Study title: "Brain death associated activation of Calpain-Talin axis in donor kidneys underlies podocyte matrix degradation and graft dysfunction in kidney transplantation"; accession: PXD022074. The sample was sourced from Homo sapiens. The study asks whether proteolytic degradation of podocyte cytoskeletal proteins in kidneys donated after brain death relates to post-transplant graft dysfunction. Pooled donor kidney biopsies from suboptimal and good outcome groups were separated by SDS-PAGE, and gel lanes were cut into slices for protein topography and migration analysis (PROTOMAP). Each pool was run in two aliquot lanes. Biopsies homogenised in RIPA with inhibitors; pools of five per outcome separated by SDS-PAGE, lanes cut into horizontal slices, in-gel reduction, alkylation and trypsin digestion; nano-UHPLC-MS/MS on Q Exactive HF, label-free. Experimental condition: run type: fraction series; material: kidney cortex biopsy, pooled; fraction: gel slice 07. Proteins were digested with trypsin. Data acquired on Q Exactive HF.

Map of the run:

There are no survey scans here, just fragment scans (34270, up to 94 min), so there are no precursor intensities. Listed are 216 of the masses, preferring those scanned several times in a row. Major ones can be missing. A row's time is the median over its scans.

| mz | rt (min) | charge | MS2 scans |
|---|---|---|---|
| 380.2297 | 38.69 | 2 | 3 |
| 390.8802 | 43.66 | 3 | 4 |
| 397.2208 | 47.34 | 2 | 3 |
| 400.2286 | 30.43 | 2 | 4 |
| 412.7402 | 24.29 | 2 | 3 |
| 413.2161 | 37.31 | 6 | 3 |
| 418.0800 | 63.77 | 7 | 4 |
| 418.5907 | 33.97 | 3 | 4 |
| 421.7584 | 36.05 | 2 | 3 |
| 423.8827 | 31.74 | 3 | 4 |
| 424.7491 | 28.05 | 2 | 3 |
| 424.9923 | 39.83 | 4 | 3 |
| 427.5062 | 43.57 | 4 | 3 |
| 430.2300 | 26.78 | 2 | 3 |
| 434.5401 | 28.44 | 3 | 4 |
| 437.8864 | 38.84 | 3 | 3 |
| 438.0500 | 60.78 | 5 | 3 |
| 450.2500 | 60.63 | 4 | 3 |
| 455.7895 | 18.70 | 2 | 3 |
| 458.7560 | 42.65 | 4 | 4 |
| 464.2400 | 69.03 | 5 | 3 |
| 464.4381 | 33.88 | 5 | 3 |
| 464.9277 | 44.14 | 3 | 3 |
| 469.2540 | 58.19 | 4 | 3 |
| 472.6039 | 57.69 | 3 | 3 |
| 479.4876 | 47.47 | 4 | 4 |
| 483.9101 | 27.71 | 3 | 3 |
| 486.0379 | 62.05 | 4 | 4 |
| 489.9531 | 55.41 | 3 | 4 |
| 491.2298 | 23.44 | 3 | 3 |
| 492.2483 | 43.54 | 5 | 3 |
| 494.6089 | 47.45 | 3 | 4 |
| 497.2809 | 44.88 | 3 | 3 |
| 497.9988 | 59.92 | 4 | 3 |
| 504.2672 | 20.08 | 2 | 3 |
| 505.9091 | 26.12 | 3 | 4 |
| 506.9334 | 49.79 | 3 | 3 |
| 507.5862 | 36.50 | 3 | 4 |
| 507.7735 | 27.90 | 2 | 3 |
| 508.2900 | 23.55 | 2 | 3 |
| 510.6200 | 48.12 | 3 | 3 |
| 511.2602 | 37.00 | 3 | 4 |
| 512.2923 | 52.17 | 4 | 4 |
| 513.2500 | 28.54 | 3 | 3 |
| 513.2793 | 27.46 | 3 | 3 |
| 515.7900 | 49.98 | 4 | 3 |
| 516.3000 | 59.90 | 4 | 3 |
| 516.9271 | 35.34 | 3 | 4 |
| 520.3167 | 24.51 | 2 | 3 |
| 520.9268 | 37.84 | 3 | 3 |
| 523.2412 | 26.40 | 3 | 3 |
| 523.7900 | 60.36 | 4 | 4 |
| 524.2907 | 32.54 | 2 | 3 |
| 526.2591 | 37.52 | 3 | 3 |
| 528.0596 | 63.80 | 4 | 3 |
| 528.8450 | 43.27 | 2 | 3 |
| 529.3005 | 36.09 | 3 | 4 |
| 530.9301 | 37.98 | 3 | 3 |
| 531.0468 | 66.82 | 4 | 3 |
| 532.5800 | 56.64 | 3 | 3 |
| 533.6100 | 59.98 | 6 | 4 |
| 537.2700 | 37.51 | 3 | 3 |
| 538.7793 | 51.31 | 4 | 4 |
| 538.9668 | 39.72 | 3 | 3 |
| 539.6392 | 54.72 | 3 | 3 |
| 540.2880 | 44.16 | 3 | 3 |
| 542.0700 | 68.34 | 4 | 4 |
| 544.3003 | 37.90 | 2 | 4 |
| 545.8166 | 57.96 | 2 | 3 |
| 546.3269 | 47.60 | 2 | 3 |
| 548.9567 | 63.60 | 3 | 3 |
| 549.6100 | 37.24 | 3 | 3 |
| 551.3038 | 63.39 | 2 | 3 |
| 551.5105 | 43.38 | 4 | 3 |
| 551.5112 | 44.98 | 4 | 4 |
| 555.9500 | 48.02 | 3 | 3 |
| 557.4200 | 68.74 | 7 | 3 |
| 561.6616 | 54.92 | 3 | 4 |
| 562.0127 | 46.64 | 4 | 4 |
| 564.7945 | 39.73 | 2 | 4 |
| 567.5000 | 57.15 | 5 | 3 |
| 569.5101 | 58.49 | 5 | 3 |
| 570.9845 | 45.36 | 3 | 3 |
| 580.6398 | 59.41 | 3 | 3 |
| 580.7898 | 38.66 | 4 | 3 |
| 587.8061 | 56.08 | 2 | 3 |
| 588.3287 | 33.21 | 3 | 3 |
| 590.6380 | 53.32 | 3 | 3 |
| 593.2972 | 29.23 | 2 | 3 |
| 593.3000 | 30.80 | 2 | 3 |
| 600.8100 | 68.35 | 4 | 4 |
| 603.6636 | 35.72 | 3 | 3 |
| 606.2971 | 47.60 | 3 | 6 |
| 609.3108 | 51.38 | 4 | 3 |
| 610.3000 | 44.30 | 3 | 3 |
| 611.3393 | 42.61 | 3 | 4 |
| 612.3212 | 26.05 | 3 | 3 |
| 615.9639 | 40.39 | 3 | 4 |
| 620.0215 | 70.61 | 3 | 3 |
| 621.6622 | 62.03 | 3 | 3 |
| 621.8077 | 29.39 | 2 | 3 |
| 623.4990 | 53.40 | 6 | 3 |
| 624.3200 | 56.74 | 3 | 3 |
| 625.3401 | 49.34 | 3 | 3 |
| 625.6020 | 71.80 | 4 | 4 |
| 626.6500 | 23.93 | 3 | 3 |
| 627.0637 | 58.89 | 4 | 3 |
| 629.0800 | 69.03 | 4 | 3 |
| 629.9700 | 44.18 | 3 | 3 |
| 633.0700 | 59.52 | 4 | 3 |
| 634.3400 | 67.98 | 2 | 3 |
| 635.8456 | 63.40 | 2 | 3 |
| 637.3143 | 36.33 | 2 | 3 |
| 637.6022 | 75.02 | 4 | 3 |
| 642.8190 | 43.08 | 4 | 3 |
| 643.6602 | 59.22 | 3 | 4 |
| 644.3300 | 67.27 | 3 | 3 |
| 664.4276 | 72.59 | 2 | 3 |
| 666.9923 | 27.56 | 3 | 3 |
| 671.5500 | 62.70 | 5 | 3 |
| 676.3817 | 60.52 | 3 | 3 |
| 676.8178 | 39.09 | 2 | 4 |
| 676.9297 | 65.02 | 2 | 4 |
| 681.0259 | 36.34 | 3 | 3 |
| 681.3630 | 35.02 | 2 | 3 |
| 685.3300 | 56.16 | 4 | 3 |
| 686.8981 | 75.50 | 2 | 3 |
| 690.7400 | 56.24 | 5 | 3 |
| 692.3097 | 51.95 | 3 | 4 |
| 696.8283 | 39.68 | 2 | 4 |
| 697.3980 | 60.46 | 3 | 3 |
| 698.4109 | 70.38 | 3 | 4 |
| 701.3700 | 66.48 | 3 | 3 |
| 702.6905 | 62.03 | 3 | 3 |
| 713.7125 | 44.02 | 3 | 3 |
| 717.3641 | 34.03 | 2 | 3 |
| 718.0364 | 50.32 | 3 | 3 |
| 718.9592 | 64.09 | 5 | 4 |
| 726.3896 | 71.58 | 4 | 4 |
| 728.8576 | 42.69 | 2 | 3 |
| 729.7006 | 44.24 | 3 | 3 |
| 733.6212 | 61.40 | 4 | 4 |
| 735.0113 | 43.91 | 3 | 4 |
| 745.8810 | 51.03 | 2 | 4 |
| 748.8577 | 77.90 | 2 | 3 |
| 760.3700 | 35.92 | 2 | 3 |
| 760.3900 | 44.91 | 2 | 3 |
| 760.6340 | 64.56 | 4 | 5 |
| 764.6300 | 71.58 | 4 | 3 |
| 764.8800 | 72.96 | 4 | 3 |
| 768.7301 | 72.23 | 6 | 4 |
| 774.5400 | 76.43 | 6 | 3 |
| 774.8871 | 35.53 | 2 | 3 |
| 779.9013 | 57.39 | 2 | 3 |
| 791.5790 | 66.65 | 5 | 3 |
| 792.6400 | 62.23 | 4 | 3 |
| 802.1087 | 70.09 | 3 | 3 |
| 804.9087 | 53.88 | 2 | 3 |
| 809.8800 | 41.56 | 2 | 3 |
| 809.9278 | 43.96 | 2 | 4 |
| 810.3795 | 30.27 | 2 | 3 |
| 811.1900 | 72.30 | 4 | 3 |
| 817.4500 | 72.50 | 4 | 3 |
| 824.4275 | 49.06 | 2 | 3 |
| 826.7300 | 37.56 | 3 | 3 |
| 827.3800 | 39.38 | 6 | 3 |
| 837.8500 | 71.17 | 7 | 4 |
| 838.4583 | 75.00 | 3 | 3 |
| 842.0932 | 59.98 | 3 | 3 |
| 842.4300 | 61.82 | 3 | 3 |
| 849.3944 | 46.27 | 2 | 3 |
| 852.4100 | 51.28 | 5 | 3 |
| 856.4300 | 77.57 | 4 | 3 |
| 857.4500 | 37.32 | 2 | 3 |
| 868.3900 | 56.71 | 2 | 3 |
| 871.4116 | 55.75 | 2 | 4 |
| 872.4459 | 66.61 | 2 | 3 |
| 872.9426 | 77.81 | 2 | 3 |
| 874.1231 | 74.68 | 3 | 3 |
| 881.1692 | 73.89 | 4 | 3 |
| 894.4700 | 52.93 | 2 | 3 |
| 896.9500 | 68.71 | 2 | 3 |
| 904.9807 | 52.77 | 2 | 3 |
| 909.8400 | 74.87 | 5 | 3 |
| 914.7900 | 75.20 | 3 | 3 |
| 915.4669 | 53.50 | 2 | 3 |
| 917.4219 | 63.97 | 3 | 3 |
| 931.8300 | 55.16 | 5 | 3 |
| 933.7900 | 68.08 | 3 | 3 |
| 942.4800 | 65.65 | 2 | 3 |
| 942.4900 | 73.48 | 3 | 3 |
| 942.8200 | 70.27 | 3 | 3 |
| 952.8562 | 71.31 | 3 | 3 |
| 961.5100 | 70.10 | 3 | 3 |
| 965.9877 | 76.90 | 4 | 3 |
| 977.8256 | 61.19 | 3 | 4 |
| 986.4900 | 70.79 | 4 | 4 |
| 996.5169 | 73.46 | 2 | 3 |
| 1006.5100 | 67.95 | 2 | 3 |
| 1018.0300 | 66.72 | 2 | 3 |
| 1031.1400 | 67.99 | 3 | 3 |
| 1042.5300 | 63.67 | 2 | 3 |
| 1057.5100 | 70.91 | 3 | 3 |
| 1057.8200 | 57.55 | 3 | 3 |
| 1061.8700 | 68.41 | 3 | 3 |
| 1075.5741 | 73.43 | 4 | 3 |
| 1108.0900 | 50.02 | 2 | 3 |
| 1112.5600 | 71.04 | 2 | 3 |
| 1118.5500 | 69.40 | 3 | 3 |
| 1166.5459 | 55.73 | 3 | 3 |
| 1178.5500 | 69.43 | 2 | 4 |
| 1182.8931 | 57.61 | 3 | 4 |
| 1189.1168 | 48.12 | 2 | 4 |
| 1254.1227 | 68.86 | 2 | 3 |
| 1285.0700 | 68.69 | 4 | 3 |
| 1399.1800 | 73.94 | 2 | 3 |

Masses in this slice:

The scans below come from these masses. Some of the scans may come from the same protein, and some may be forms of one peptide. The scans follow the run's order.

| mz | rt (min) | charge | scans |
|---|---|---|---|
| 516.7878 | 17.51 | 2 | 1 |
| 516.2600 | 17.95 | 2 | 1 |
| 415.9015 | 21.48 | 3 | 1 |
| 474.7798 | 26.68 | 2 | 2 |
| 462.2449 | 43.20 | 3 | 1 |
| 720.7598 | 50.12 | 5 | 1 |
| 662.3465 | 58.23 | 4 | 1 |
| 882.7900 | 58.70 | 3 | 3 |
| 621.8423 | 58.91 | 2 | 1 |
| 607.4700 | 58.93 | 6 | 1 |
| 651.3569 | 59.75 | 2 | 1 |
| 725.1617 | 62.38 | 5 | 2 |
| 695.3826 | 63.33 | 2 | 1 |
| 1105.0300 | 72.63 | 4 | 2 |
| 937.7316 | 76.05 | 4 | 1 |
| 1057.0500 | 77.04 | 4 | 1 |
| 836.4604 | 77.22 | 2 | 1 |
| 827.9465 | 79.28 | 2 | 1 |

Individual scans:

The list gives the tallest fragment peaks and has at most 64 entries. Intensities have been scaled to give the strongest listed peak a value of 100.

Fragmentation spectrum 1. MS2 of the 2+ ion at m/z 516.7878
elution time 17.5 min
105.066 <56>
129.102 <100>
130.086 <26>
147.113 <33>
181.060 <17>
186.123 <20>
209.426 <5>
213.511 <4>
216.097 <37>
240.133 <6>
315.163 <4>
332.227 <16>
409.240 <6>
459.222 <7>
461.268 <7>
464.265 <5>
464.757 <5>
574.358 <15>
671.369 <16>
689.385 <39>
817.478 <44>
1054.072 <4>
Assigned peaks:
m/z 129.102: y1-H2O
m/z 817.478: y7
m/z 689.385: y6
m/z 216.097: b2
m/z 147.113: y1
m/z 130.086: y1-NH3
m/z 186.123: internal GK
m/z 332.227: y3
m/z 671.369: y6-H2O
m/z 574.358: y5
m/z 459.222: b4
m/z 461.268: y4
m/z 409.240: y7++
m/z 464.265: y8-H2O++
m/z 464.757: y8-NH3++
Candidates:
- SQKDIEGKK (0.99)
Source protein: Dynamin-2 (DNM2, P50570)

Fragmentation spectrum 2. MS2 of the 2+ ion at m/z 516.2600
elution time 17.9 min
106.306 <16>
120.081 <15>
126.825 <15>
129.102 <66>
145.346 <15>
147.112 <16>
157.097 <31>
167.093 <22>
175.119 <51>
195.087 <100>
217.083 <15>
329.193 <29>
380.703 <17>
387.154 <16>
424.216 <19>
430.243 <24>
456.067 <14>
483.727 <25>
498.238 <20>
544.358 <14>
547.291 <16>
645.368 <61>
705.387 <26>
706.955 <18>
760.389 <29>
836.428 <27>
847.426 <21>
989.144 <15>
Assigned peaks:
m/z 645.368: y6
m/z 175.119: y1
m/z 157.097: a2
m/z 329.193: y3
m/z 760.389: y7
m/z 430.243: y4
m/z 847.426: y8
m/z 424.216: y8++
m/z 380.703: y7++
m/z 387.154: b4
Candidates:
- SPSDSKTPGR (0.99)
Source protein: Echinoderm microtubule-associated protein-like 3 (EML3, Q32P44)

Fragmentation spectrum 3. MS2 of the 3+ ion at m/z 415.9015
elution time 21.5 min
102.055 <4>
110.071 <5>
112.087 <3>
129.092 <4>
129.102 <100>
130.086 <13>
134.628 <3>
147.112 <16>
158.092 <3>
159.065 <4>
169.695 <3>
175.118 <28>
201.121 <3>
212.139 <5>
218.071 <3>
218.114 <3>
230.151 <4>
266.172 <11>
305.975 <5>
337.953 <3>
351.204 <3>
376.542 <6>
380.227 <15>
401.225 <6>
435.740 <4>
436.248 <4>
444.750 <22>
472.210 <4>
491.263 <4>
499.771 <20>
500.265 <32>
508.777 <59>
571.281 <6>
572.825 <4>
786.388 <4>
Assigned peaks:
m/z 508.777: y8++
m/z 500.265: y8-NH3++
m/z 175.118: y1
m/z 444.750: y7++
m/z 499.771: y8-H2O++
m/z 380.227: y6++
m/z 266.172: y4++
m/z 401.225: y3-NH3
m/z 212.139: b2-H2O
m/z 572.825: y9++
m/z 230.151: b2
m/z 102.055: imm E
m/z 435.740: y7-H2O++
m/z 201.121: internal IS
m/z 158.092: y1-NH3
m/z 112.087: imm R-NH3
Candidates:
- TKQEVEISRR (0.99)
Source protein: Ubiquitin carboxyl-terminal hydrolase 10 (USP10, Q14694)

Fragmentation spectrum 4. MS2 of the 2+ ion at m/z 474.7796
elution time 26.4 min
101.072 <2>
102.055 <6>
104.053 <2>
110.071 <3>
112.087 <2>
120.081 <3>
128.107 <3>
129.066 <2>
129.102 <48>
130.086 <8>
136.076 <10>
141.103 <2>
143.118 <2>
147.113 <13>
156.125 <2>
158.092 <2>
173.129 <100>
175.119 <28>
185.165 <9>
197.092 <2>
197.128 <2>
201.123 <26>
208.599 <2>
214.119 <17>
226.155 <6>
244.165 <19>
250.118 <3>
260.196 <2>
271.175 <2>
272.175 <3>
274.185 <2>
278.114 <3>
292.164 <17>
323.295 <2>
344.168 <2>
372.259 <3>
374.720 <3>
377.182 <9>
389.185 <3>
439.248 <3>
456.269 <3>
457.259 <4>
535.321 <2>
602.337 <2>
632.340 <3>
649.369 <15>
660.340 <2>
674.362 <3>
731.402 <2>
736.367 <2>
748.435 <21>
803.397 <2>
Assigned peaks:
m/z 173.129: a2
m/z 129.102: y1-H2O
m/z 201.123: b2
m/z 748.435: y6
m/z 244.165: y2
m/z 292.164: internal YK
m/z 214.119: internal VN
m/z 649.369: y5
m/z 147.113: y1
m/z 136.076: imm Y
m/z 377.182: internal VNY
m/z 130.086: y1-NH3
m/z 226.155: y2-H2O
m/z 372.259: y3
m/z 250.118: internal NY-CO
m/z 278.114: internal NY
m/z 632.340: y5-NH3
m/z 374.720: y6++
m/z 535.321: y4
m/z 731.402: y6-NH3
Candidates:
- SIVNYKPK (0.99)
Source protein: Alpha-actinin-1 (ACTN1, P12814)

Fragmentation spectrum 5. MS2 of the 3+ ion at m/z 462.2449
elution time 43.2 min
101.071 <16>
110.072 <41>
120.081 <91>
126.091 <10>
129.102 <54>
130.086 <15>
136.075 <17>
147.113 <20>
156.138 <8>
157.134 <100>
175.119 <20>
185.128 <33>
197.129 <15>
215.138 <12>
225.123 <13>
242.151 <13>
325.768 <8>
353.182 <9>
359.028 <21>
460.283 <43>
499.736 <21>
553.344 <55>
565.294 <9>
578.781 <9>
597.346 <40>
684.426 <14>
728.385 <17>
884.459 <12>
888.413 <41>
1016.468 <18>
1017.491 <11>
Assigned peaks:
m/z 157.134: a2
m/z 460.283: y4
m/z 110.072: imm H
m/z 888.413: y7
m/z 597.346: y5
m/z 185.128: b2
m/z 499.736: y8-H2O++
m/z 175.119: y1
m/z 1016.468: y8
m/z 728.385: y6
m/z 101.071: imm Q
m/z 197.129: internal LT-H2O
m/z 242.151: internal LQ
m/z 215.138: internal LT
m/z 565.294: y9++
Candidates:
- IAALQC(+57.02)MHALTR (0.99)
Source protein: MMS19 nucleotide excision repair protein homolog (MMS19, Q96T76)

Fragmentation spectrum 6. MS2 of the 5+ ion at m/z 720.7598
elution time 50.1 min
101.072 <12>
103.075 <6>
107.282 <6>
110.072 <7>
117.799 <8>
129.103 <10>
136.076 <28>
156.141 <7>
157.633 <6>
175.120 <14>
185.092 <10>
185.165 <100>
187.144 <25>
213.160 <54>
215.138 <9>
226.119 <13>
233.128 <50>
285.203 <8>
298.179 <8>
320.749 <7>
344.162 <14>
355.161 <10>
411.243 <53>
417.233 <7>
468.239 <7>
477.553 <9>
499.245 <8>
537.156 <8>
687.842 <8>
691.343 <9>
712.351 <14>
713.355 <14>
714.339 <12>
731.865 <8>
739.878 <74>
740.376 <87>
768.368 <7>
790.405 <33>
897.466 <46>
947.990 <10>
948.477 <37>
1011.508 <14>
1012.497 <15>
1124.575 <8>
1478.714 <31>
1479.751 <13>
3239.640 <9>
Assigned peaks:
m/z 185.165: a2
m/z 740.376: y12++ iso1
m/z 739.878: y12++
m/z 213.160: b2
m/z 411.243: y3
m/z 897.466: y7
m/z 790.405: y13++
m/z 136.076: imm Y
m/z 187.144: internal TI-CO
m/z 175.120: y1
m/z 712.351: y5
m/z 1011.508: y8
m/z 226.119: internal PQ
m/z 714.339: b13-H2O++
m/z 101.072: imm Q
m/z 947.990: y16++
m/z 355.161: internal PQE
m/z 215.138: internal TI
m/z 691.343: y11++
m/z 110.072: imm H
m/z 417.233: internal TTIT
Candidates:
- IVQTYHVNM(+15.99)AGTNPYTTITPQEINGKWDHVR (0.90)
Source protein: Alpha-actinin-1 (ACTN1, P12814)

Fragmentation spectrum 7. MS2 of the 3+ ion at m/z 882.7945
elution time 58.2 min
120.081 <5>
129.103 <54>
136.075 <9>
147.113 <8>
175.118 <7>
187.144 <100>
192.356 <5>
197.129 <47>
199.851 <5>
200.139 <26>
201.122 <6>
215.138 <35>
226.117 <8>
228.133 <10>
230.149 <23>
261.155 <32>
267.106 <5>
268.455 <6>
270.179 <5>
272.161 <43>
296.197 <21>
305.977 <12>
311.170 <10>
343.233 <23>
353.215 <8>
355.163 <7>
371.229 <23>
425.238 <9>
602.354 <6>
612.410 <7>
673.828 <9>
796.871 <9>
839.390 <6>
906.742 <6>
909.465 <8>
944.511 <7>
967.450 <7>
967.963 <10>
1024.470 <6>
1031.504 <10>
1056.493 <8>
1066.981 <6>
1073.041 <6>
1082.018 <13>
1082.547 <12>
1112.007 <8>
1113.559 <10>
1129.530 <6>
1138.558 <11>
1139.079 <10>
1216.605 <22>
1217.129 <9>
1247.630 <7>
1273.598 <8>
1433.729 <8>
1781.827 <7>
Assigned peaks:
m/z 187.144: a2
m/z 129.103: y1-H2O
m/z 197.129: b2-H2O
m/z 272.161: b3
m/z 215.138: b2
m/z 261.155: y2
m/z 230.149: internal TK
m/z 371.229: b4
m/z 343.233: a4
m/z 1216.605: y22++
m/z 1082.018: y19++
m/z 1138.558: y20++
m/z 1031.504: y18++
m/z 673.828: y12++
m/z 796.871: y14++
m/z 147.113: y1
m/z 353.215: b4-H2O
m/z 967.450: y17++
m/z 944.511: y8
m/z 1073.041: y19-H2O++
m/z 602.354: y5
m/z 270.179: internal IGV
Candidates:
- TIGVITKLDLMDEGTDARDVLENK (0.99)
Source protein: Dynamin-2 (DNM2, P50570) (or a close relative)

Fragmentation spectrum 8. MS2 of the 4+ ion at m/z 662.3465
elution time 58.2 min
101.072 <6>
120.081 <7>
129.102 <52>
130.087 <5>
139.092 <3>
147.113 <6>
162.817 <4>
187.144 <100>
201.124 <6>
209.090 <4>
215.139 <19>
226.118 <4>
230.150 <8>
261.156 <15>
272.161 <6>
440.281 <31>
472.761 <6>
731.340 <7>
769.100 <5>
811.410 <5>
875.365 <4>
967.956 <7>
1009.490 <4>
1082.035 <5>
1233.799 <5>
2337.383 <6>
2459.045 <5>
Same neutral mass as scan 7, in a different charge state and at about the same time. Recurring here: scan 7's b2, b3, y1, y2 and y19++.
Assigned peaks:
m/z 187.144: a2
m/z 129.102: y1-H2O
m/z 215.139: b2
m/z 261.156: y2
m/z 230.150: internal TK
m/z 731.340: y13++
m/z 472.761: y8++
m/z 147.113: y1
m/z 272.161: b3
m/z 811.410: y22+++
m/z 1082.035: y19++
m/z 130.087: y1-NH3
Candidates:
- TIGVITKLDLMDEGTDARDVLENK (0.90)
Source protein: Dynamin-2 (DNM2, P50570) (or a close relative)

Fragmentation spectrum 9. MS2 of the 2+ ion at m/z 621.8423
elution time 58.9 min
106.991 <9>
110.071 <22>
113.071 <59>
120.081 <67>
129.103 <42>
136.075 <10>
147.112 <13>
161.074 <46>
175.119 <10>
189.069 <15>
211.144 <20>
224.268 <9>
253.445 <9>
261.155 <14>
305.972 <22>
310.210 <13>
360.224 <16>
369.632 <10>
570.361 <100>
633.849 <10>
Assigned peaks:
m/z 570.361: y5
m/z 161.074: a2
m/z 129.103: y1-H2O
m/z 360.224: y3
m/z 189.069: b2
m/z 261.155: y2
m/z 147.112: y1
m/z 310.210: internal PLV
Candidates:
- GMEELIPLVNK (0.99)
Source protein: Dynamin-2 (DNM2, P50570)

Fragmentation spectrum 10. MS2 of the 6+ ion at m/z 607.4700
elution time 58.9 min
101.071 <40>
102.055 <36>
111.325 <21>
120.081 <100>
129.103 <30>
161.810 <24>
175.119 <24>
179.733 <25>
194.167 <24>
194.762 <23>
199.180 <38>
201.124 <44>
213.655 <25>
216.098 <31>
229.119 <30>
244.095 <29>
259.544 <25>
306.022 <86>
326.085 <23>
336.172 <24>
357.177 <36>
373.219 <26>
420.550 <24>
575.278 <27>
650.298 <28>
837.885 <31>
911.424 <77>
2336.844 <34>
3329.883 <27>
Assigned peaks:
m/z 120.081: imm F
m/z 911.424: y14++
m/z 201.124: a2
m/z 101.071: imm Q
m/z 102.055: imm E
m/z 357.177: b3
m/z 837.885: y13++
m/z 229.119: b2
m/z 650.298: y10-H2O++
m/z 575.278: b10++
m/z 175.119: y1
Candidates:
- IDQLEGDHQLIQEALIFDNKHTNYTM(+15.99)EHIR as its M+2 isotope (0.55)
- something unlisted (0.45)
Source protein: Alpha-actinin-1 (ACTN1, P12814), if the peptide is right

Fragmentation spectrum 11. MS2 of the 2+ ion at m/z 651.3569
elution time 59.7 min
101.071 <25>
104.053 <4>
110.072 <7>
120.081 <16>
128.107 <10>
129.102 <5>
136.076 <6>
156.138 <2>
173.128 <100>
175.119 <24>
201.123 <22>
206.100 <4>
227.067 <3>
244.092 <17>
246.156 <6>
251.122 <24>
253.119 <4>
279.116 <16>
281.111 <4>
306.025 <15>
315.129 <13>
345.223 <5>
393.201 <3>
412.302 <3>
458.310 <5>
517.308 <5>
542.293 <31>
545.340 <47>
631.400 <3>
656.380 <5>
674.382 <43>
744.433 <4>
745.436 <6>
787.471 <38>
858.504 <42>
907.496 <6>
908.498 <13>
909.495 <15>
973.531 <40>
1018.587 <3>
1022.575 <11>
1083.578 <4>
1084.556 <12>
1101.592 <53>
Assigned peaks:
m/z 173.128: a2
m/z 1101.592: y10
m/z 545.340: y5
m/z 674.382: y6
m/z 858.504: y8
m/z 973.531: y9
m/z 787.471: y7
m/z 542.293: y10-H2O++
m/z 101.071: imm Q
m/z 175.119: y1
m/z 201.123: b2
m/z 244.092: internal QD
m/z 315.129: internal QDA
m/z 1084.556: y10-NH3
m/z 246.156: y2
m/z 458.310: y4
m/z 345.223: y3
m/z 1083.578: y10-H2O
Candidates:
- TVQDALESLVAR (0.99)
Source protein: Ubiquitin carboxyl-terminal hydrolase 10 (USP10, Q14694)

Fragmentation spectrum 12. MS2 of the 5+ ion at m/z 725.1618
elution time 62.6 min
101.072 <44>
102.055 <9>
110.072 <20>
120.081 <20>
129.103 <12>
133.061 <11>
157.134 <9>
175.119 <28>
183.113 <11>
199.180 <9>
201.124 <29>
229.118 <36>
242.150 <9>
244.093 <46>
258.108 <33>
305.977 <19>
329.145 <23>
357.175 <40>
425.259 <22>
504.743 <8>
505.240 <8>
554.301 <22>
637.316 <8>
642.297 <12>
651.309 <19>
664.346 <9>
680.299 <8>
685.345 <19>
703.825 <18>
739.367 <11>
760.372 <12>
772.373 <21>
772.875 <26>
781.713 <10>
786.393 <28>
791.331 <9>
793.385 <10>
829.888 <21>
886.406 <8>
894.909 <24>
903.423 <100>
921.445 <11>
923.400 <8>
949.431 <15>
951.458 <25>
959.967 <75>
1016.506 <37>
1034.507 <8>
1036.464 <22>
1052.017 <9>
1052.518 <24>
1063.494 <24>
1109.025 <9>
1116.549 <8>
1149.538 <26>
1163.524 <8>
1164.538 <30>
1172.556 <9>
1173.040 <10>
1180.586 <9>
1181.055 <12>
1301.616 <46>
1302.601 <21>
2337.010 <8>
Assigned peaks:
m/z 903.423: y14++
m/z 959.967: y15++
m/z 244.093: internal DQ
m/z 1301.616: y10
m/z 101.072: imm Q
m/z 357.175: b3
m/z 1016.506: y16++
m/z 229.118: b2
m/z 258.108: internal QE
m/z 1164.538: y9
m/z 201.124: a2
m/z 175.119: y1
m/z 786.393: y6
m/z 1149.538: b10
m/z 772.875: y12++ iso1
m/z 951.458: y15-NH3++
m/z 1063.494: y8
m/z 894.909: y14-NH3++
m/z 329.145: internal QEA
m/z 425.259: y3
m/z 554.301: y4
m/z 1036.464: b9
m/z 829.888: y13++
m/z 772.373: y12++
m/z 120.081: imm F
m/z 110.072: imm H
m/z 685.345: y5
m/z 651.309: y10++
m/z 642.297: y10-H2O++
m/z 760.372: b13++
m/z 242.150: internal QL
m/z 102.055: imm E
m/z 1052.017: y17++
m/z 1180.586: y19++
m/z 505.240: internal FDNK
m/z 1116.549: y18++
Candidates:
- IDQLEGDHQLIQEALIFDNKHTNYTMEHIR (0.99)
Source protein: Alpha-actinin-1 (ACTN1, P12814)

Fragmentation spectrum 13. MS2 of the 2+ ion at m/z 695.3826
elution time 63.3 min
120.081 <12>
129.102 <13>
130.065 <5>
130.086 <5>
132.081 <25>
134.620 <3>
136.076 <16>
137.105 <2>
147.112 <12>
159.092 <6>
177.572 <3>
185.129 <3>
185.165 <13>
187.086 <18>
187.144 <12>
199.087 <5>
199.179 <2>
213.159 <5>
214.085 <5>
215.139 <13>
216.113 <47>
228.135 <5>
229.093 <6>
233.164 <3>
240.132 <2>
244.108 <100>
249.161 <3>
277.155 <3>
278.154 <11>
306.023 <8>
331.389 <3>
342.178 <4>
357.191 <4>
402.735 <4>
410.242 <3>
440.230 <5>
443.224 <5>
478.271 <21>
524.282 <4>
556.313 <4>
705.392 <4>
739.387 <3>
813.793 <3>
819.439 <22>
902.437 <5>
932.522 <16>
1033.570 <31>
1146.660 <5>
Assigned peaks:
m/z 244.108: b2
m/z 216.113: a2
m/z 1033.570: y9
m/z 819.439: y7
m/z 478.271: y4
m/z 932.522: y8
m/z 129.102: y1-H2O
m/z 215.139: internal LT
m/z 187.144: internal LT-CO
m/z 147.112: y1
m/z 278.154: y2
m/z 229.093: internal NN
m/z 159.092: imm W
m/z 1146.660: y10
m/z 228.135: internal IN
m/z 440.230: b4-H2O
m/z 130.086: y1-NH3
m/z 443.224: internal TINN
m/z 342.178: internal INN
m/z 357.191: b3
m/z 705.392: y6
Candidates:
- GWLTINNISLMK (0.99)
Source protein: Dynamin-2 (DNM2, P50570)

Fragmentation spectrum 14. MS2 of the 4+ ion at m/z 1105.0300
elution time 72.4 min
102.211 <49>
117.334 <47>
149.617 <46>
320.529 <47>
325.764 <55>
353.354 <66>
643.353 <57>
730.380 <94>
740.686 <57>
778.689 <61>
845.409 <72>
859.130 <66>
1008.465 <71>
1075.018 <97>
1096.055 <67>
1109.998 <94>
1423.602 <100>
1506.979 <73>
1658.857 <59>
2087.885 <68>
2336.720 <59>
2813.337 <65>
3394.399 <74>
Assigned peaks: nothing assigned
Candidates: unassigned

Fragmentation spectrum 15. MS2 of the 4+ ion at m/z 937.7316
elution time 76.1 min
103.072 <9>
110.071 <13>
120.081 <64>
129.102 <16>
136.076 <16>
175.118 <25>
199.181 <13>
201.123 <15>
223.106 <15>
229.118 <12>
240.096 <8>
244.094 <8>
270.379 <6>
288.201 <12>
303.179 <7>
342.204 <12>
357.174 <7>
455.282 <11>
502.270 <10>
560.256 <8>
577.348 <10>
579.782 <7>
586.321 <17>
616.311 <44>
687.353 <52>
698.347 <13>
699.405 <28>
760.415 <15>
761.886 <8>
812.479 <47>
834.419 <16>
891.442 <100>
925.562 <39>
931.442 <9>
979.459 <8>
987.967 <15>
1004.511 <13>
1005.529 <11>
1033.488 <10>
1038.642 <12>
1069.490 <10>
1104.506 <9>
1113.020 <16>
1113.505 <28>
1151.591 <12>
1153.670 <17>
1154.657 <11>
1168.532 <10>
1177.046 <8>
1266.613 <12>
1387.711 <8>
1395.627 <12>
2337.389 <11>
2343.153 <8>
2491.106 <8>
Assigned peaks:
m/z 891.442: y8
m/z 120.081: imm F
m/z 687.353: y6
m/z 812.479: b7
m/z 616.311: y5
m/z 925.562: b8
m/z 699.405: b6
m/z 175.118: y1
m/z 586.321: b5
m/z 1153.670: b10
m/z 1113.020: y19++
m/z 834.419: y7
m/z 136.076: imm Y
m/z 201.123: internal ID-CO
m/z 987.967: y17++
m/z 110.071: imm H
m/z 698.347: y12++
m/z 1004.511: y9
m/z 229.118: internal ID
m/z 1151.591: y10
m/z 1266.613: y11
m/z 1038.642: b9
m/z 342.204: internal LID
m/z 455.282: internal LLID
m/z 1168.532: y20-NH3++
m/z 502.270: y4
m/z 577.348: b10++
m/z 1069.490: y18++
m/z 1104.506: y19-NH3++
m/z 931.442: y16++
m/z 1177.046: y20++
m/z 244.094: internal DQ
m/z 979.459: y25+++
m/z 357.174: internal DQI
m/z 303.179: y2
Candidates:
- TKDQILLLIDIEQSYINTNHEDFIGFANAQQR (0.98)
Source protein: Dynamin-2 (DNM2, P50570)

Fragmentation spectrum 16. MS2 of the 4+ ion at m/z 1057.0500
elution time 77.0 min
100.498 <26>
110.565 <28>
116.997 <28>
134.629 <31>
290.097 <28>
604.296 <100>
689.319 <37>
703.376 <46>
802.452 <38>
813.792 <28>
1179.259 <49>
Assigned peaks:
m/z 604.296: y7
m/z 703.376: y8
m/z 802.452: y9
m/z 689.319: b6
Candidates:
- GM(+15.99)EELIPLVNKLQDAFSSIGQSC(+57.02)HLDLPQIAVVGGQSAGK as its M+2 isotope (0.50)
- GM(+15.99)EELIPLVN(+0.98)KLQDAFSSIGQSC(+57.02)HLDLPQIAVVGGQSAGK as its M+1 isotope (0.05)
- something unlisted (0.45)
Source protein: Dynamin-2 (DNM2, P50570), if the peptide is right

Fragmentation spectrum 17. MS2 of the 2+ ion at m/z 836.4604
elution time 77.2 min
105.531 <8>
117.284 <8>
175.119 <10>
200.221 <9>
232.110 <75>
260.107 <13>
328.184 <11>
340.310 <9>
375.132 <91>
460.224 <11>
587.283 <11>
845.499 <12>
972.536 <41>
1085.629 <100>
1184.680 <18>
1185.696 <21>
Assigned peaks:
m/z 1085.629: y9
m/z 375.132: b3
m/z 232.110: a2
m/z 972.536: y8
m/z 1184.680: y10
m/z 260.107: b2
m/z 587.283: b5
m/z 328.184: internal VDL
m/z 175.119: y1
Candidates:
- C(+57.02)VDLVIQELINTVR (0.90)
Source protein: Dynamin-2 (DNM2, P50570)

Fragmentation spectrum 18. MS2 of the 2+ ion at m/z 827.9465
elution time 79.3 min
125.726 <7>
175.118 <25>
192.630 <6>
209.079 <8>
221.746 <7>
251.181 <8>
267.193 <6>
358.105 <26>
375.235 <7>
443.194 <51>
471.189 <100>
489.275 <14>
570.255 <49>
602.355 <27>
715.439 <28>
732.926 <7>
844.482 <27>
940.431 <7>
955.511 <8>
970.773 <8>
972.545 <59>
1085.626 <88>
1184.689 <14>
Relative to scan 17, this peptide measures about 17.03 Da lighter. Recurring here: scan 17's y1, y8, y9 and y10. Moved by the same mass: that scan's b3 to 358.105, b5 to 570.255.
Assigned peaks:
m/z 471.189: b4
m/z 1085.626: y9
m/z 972.545: y8
m/z 443.194: a4
m/z 570.255: b5
m/z 715.439: y6
m/z 602.355: y5
m/z 844.482: y7
m/z 358.105: b3
m/z 175.118: y1
m/z 489.275: y4
m/z 1184.689: y10
m/z 955.511: y8-NH3
m/z 940.431: b8
m/z 375.235: y3
Candidates:
- C(+39.99)VDLVIQELINTVR (0.70)
- something unlisted (0.30)
Source protein: Dynamin-2 (DNM2, P50570), if the peptide is right

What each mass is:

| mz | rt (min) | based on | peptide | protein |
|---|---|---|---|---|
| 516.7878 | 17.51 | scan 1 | SQKDIEGKK | DNM2 |
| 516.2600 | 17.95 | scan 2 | SPSDSKTPGR | EML3 |
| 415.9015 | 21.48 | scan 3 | TKQEVEISRR | USP10 |
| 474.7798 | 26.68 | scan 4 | SIVNYKPK | ACTN1 |
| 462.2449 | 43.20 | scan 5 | IAALQC(+57.02)MHALTR | MMS19 |
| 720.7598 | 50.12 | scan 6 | IVQTYHVNM(+15.99)AGTNPYTTITPQEINGKWDHVR | ACTN1 |
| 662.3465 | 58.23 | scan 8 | TIGVITKLDLMDEGTDARDVLENK | DNM2 (or a close relative) |
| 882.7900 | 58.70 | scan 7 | TIGVITKLDLMDEGTDARDVLENK | DNM2 (or a close relative) |
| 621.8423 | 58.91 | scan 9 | GMEELIPLVNK | DNM2 |
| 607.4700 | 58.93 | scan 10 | IDQLEGDHQLIQEALIFDNKHTNYTM(+15.99)EHIR as its M+2 isotope (uncertain) | ACTN1, if the peptide is right |
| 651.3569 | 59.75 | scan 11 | TVQDALESLVAR | USP10 |
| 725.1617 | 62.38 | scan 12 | IDQLEGDHQLIQEALIFDNKHTNYTMEHIR | ACTN1 |
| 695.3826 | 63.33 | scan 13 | GWLTINNISLMK | DNM2 |
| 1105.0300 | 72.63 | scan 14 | unknown | - |
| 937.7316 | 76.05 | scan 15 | TKDQILLLIDIEQSYINTNHEDFIGFANAQQR | DNM2 |
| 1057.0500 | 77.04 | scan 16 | GM(+15.99)EELIPLVNKLQDAFSSIGQSC(+57.02)HLDLPQIAVVGGQSAGK as its M+2 isotope (only a guess) | DNM2, if the peptide is right |
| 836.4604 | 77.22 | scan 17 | C(+57.02)VDLVIQELINTVR | DNM2 |
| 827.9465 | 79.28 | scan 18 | C(+39.99)VDLVIQELINTVR (uncertain) | DNM2, if the peptide is right |

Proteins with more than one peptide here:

- Scans 1, 7, 8, 9, 13, 15 and 17: 6 peptides of Dynamin-2 (DNM2, P50570). These scans cover residues 5-15, 200-223, 238-246, 427-440, 471-502 and 524-535 of its 870 residues. 1 of the peptides could also come from a close relative. Scans 16 and 18 may belong here too.
- Scans 3 and 11: 2 peptides of Ubiquitin carboxyl-terminal hydrolase 10 (USP10, Q14694). These scans cover residues 642-653 and 663-672 of its 798 residues.
- Scans 4, 6 and 12: 3 peptides of Alpha-actinin-1 (ACTN1, P12814). These scans cover residues 578-608 and 677-714 of its 892 residues. Scan 10 may belong here too.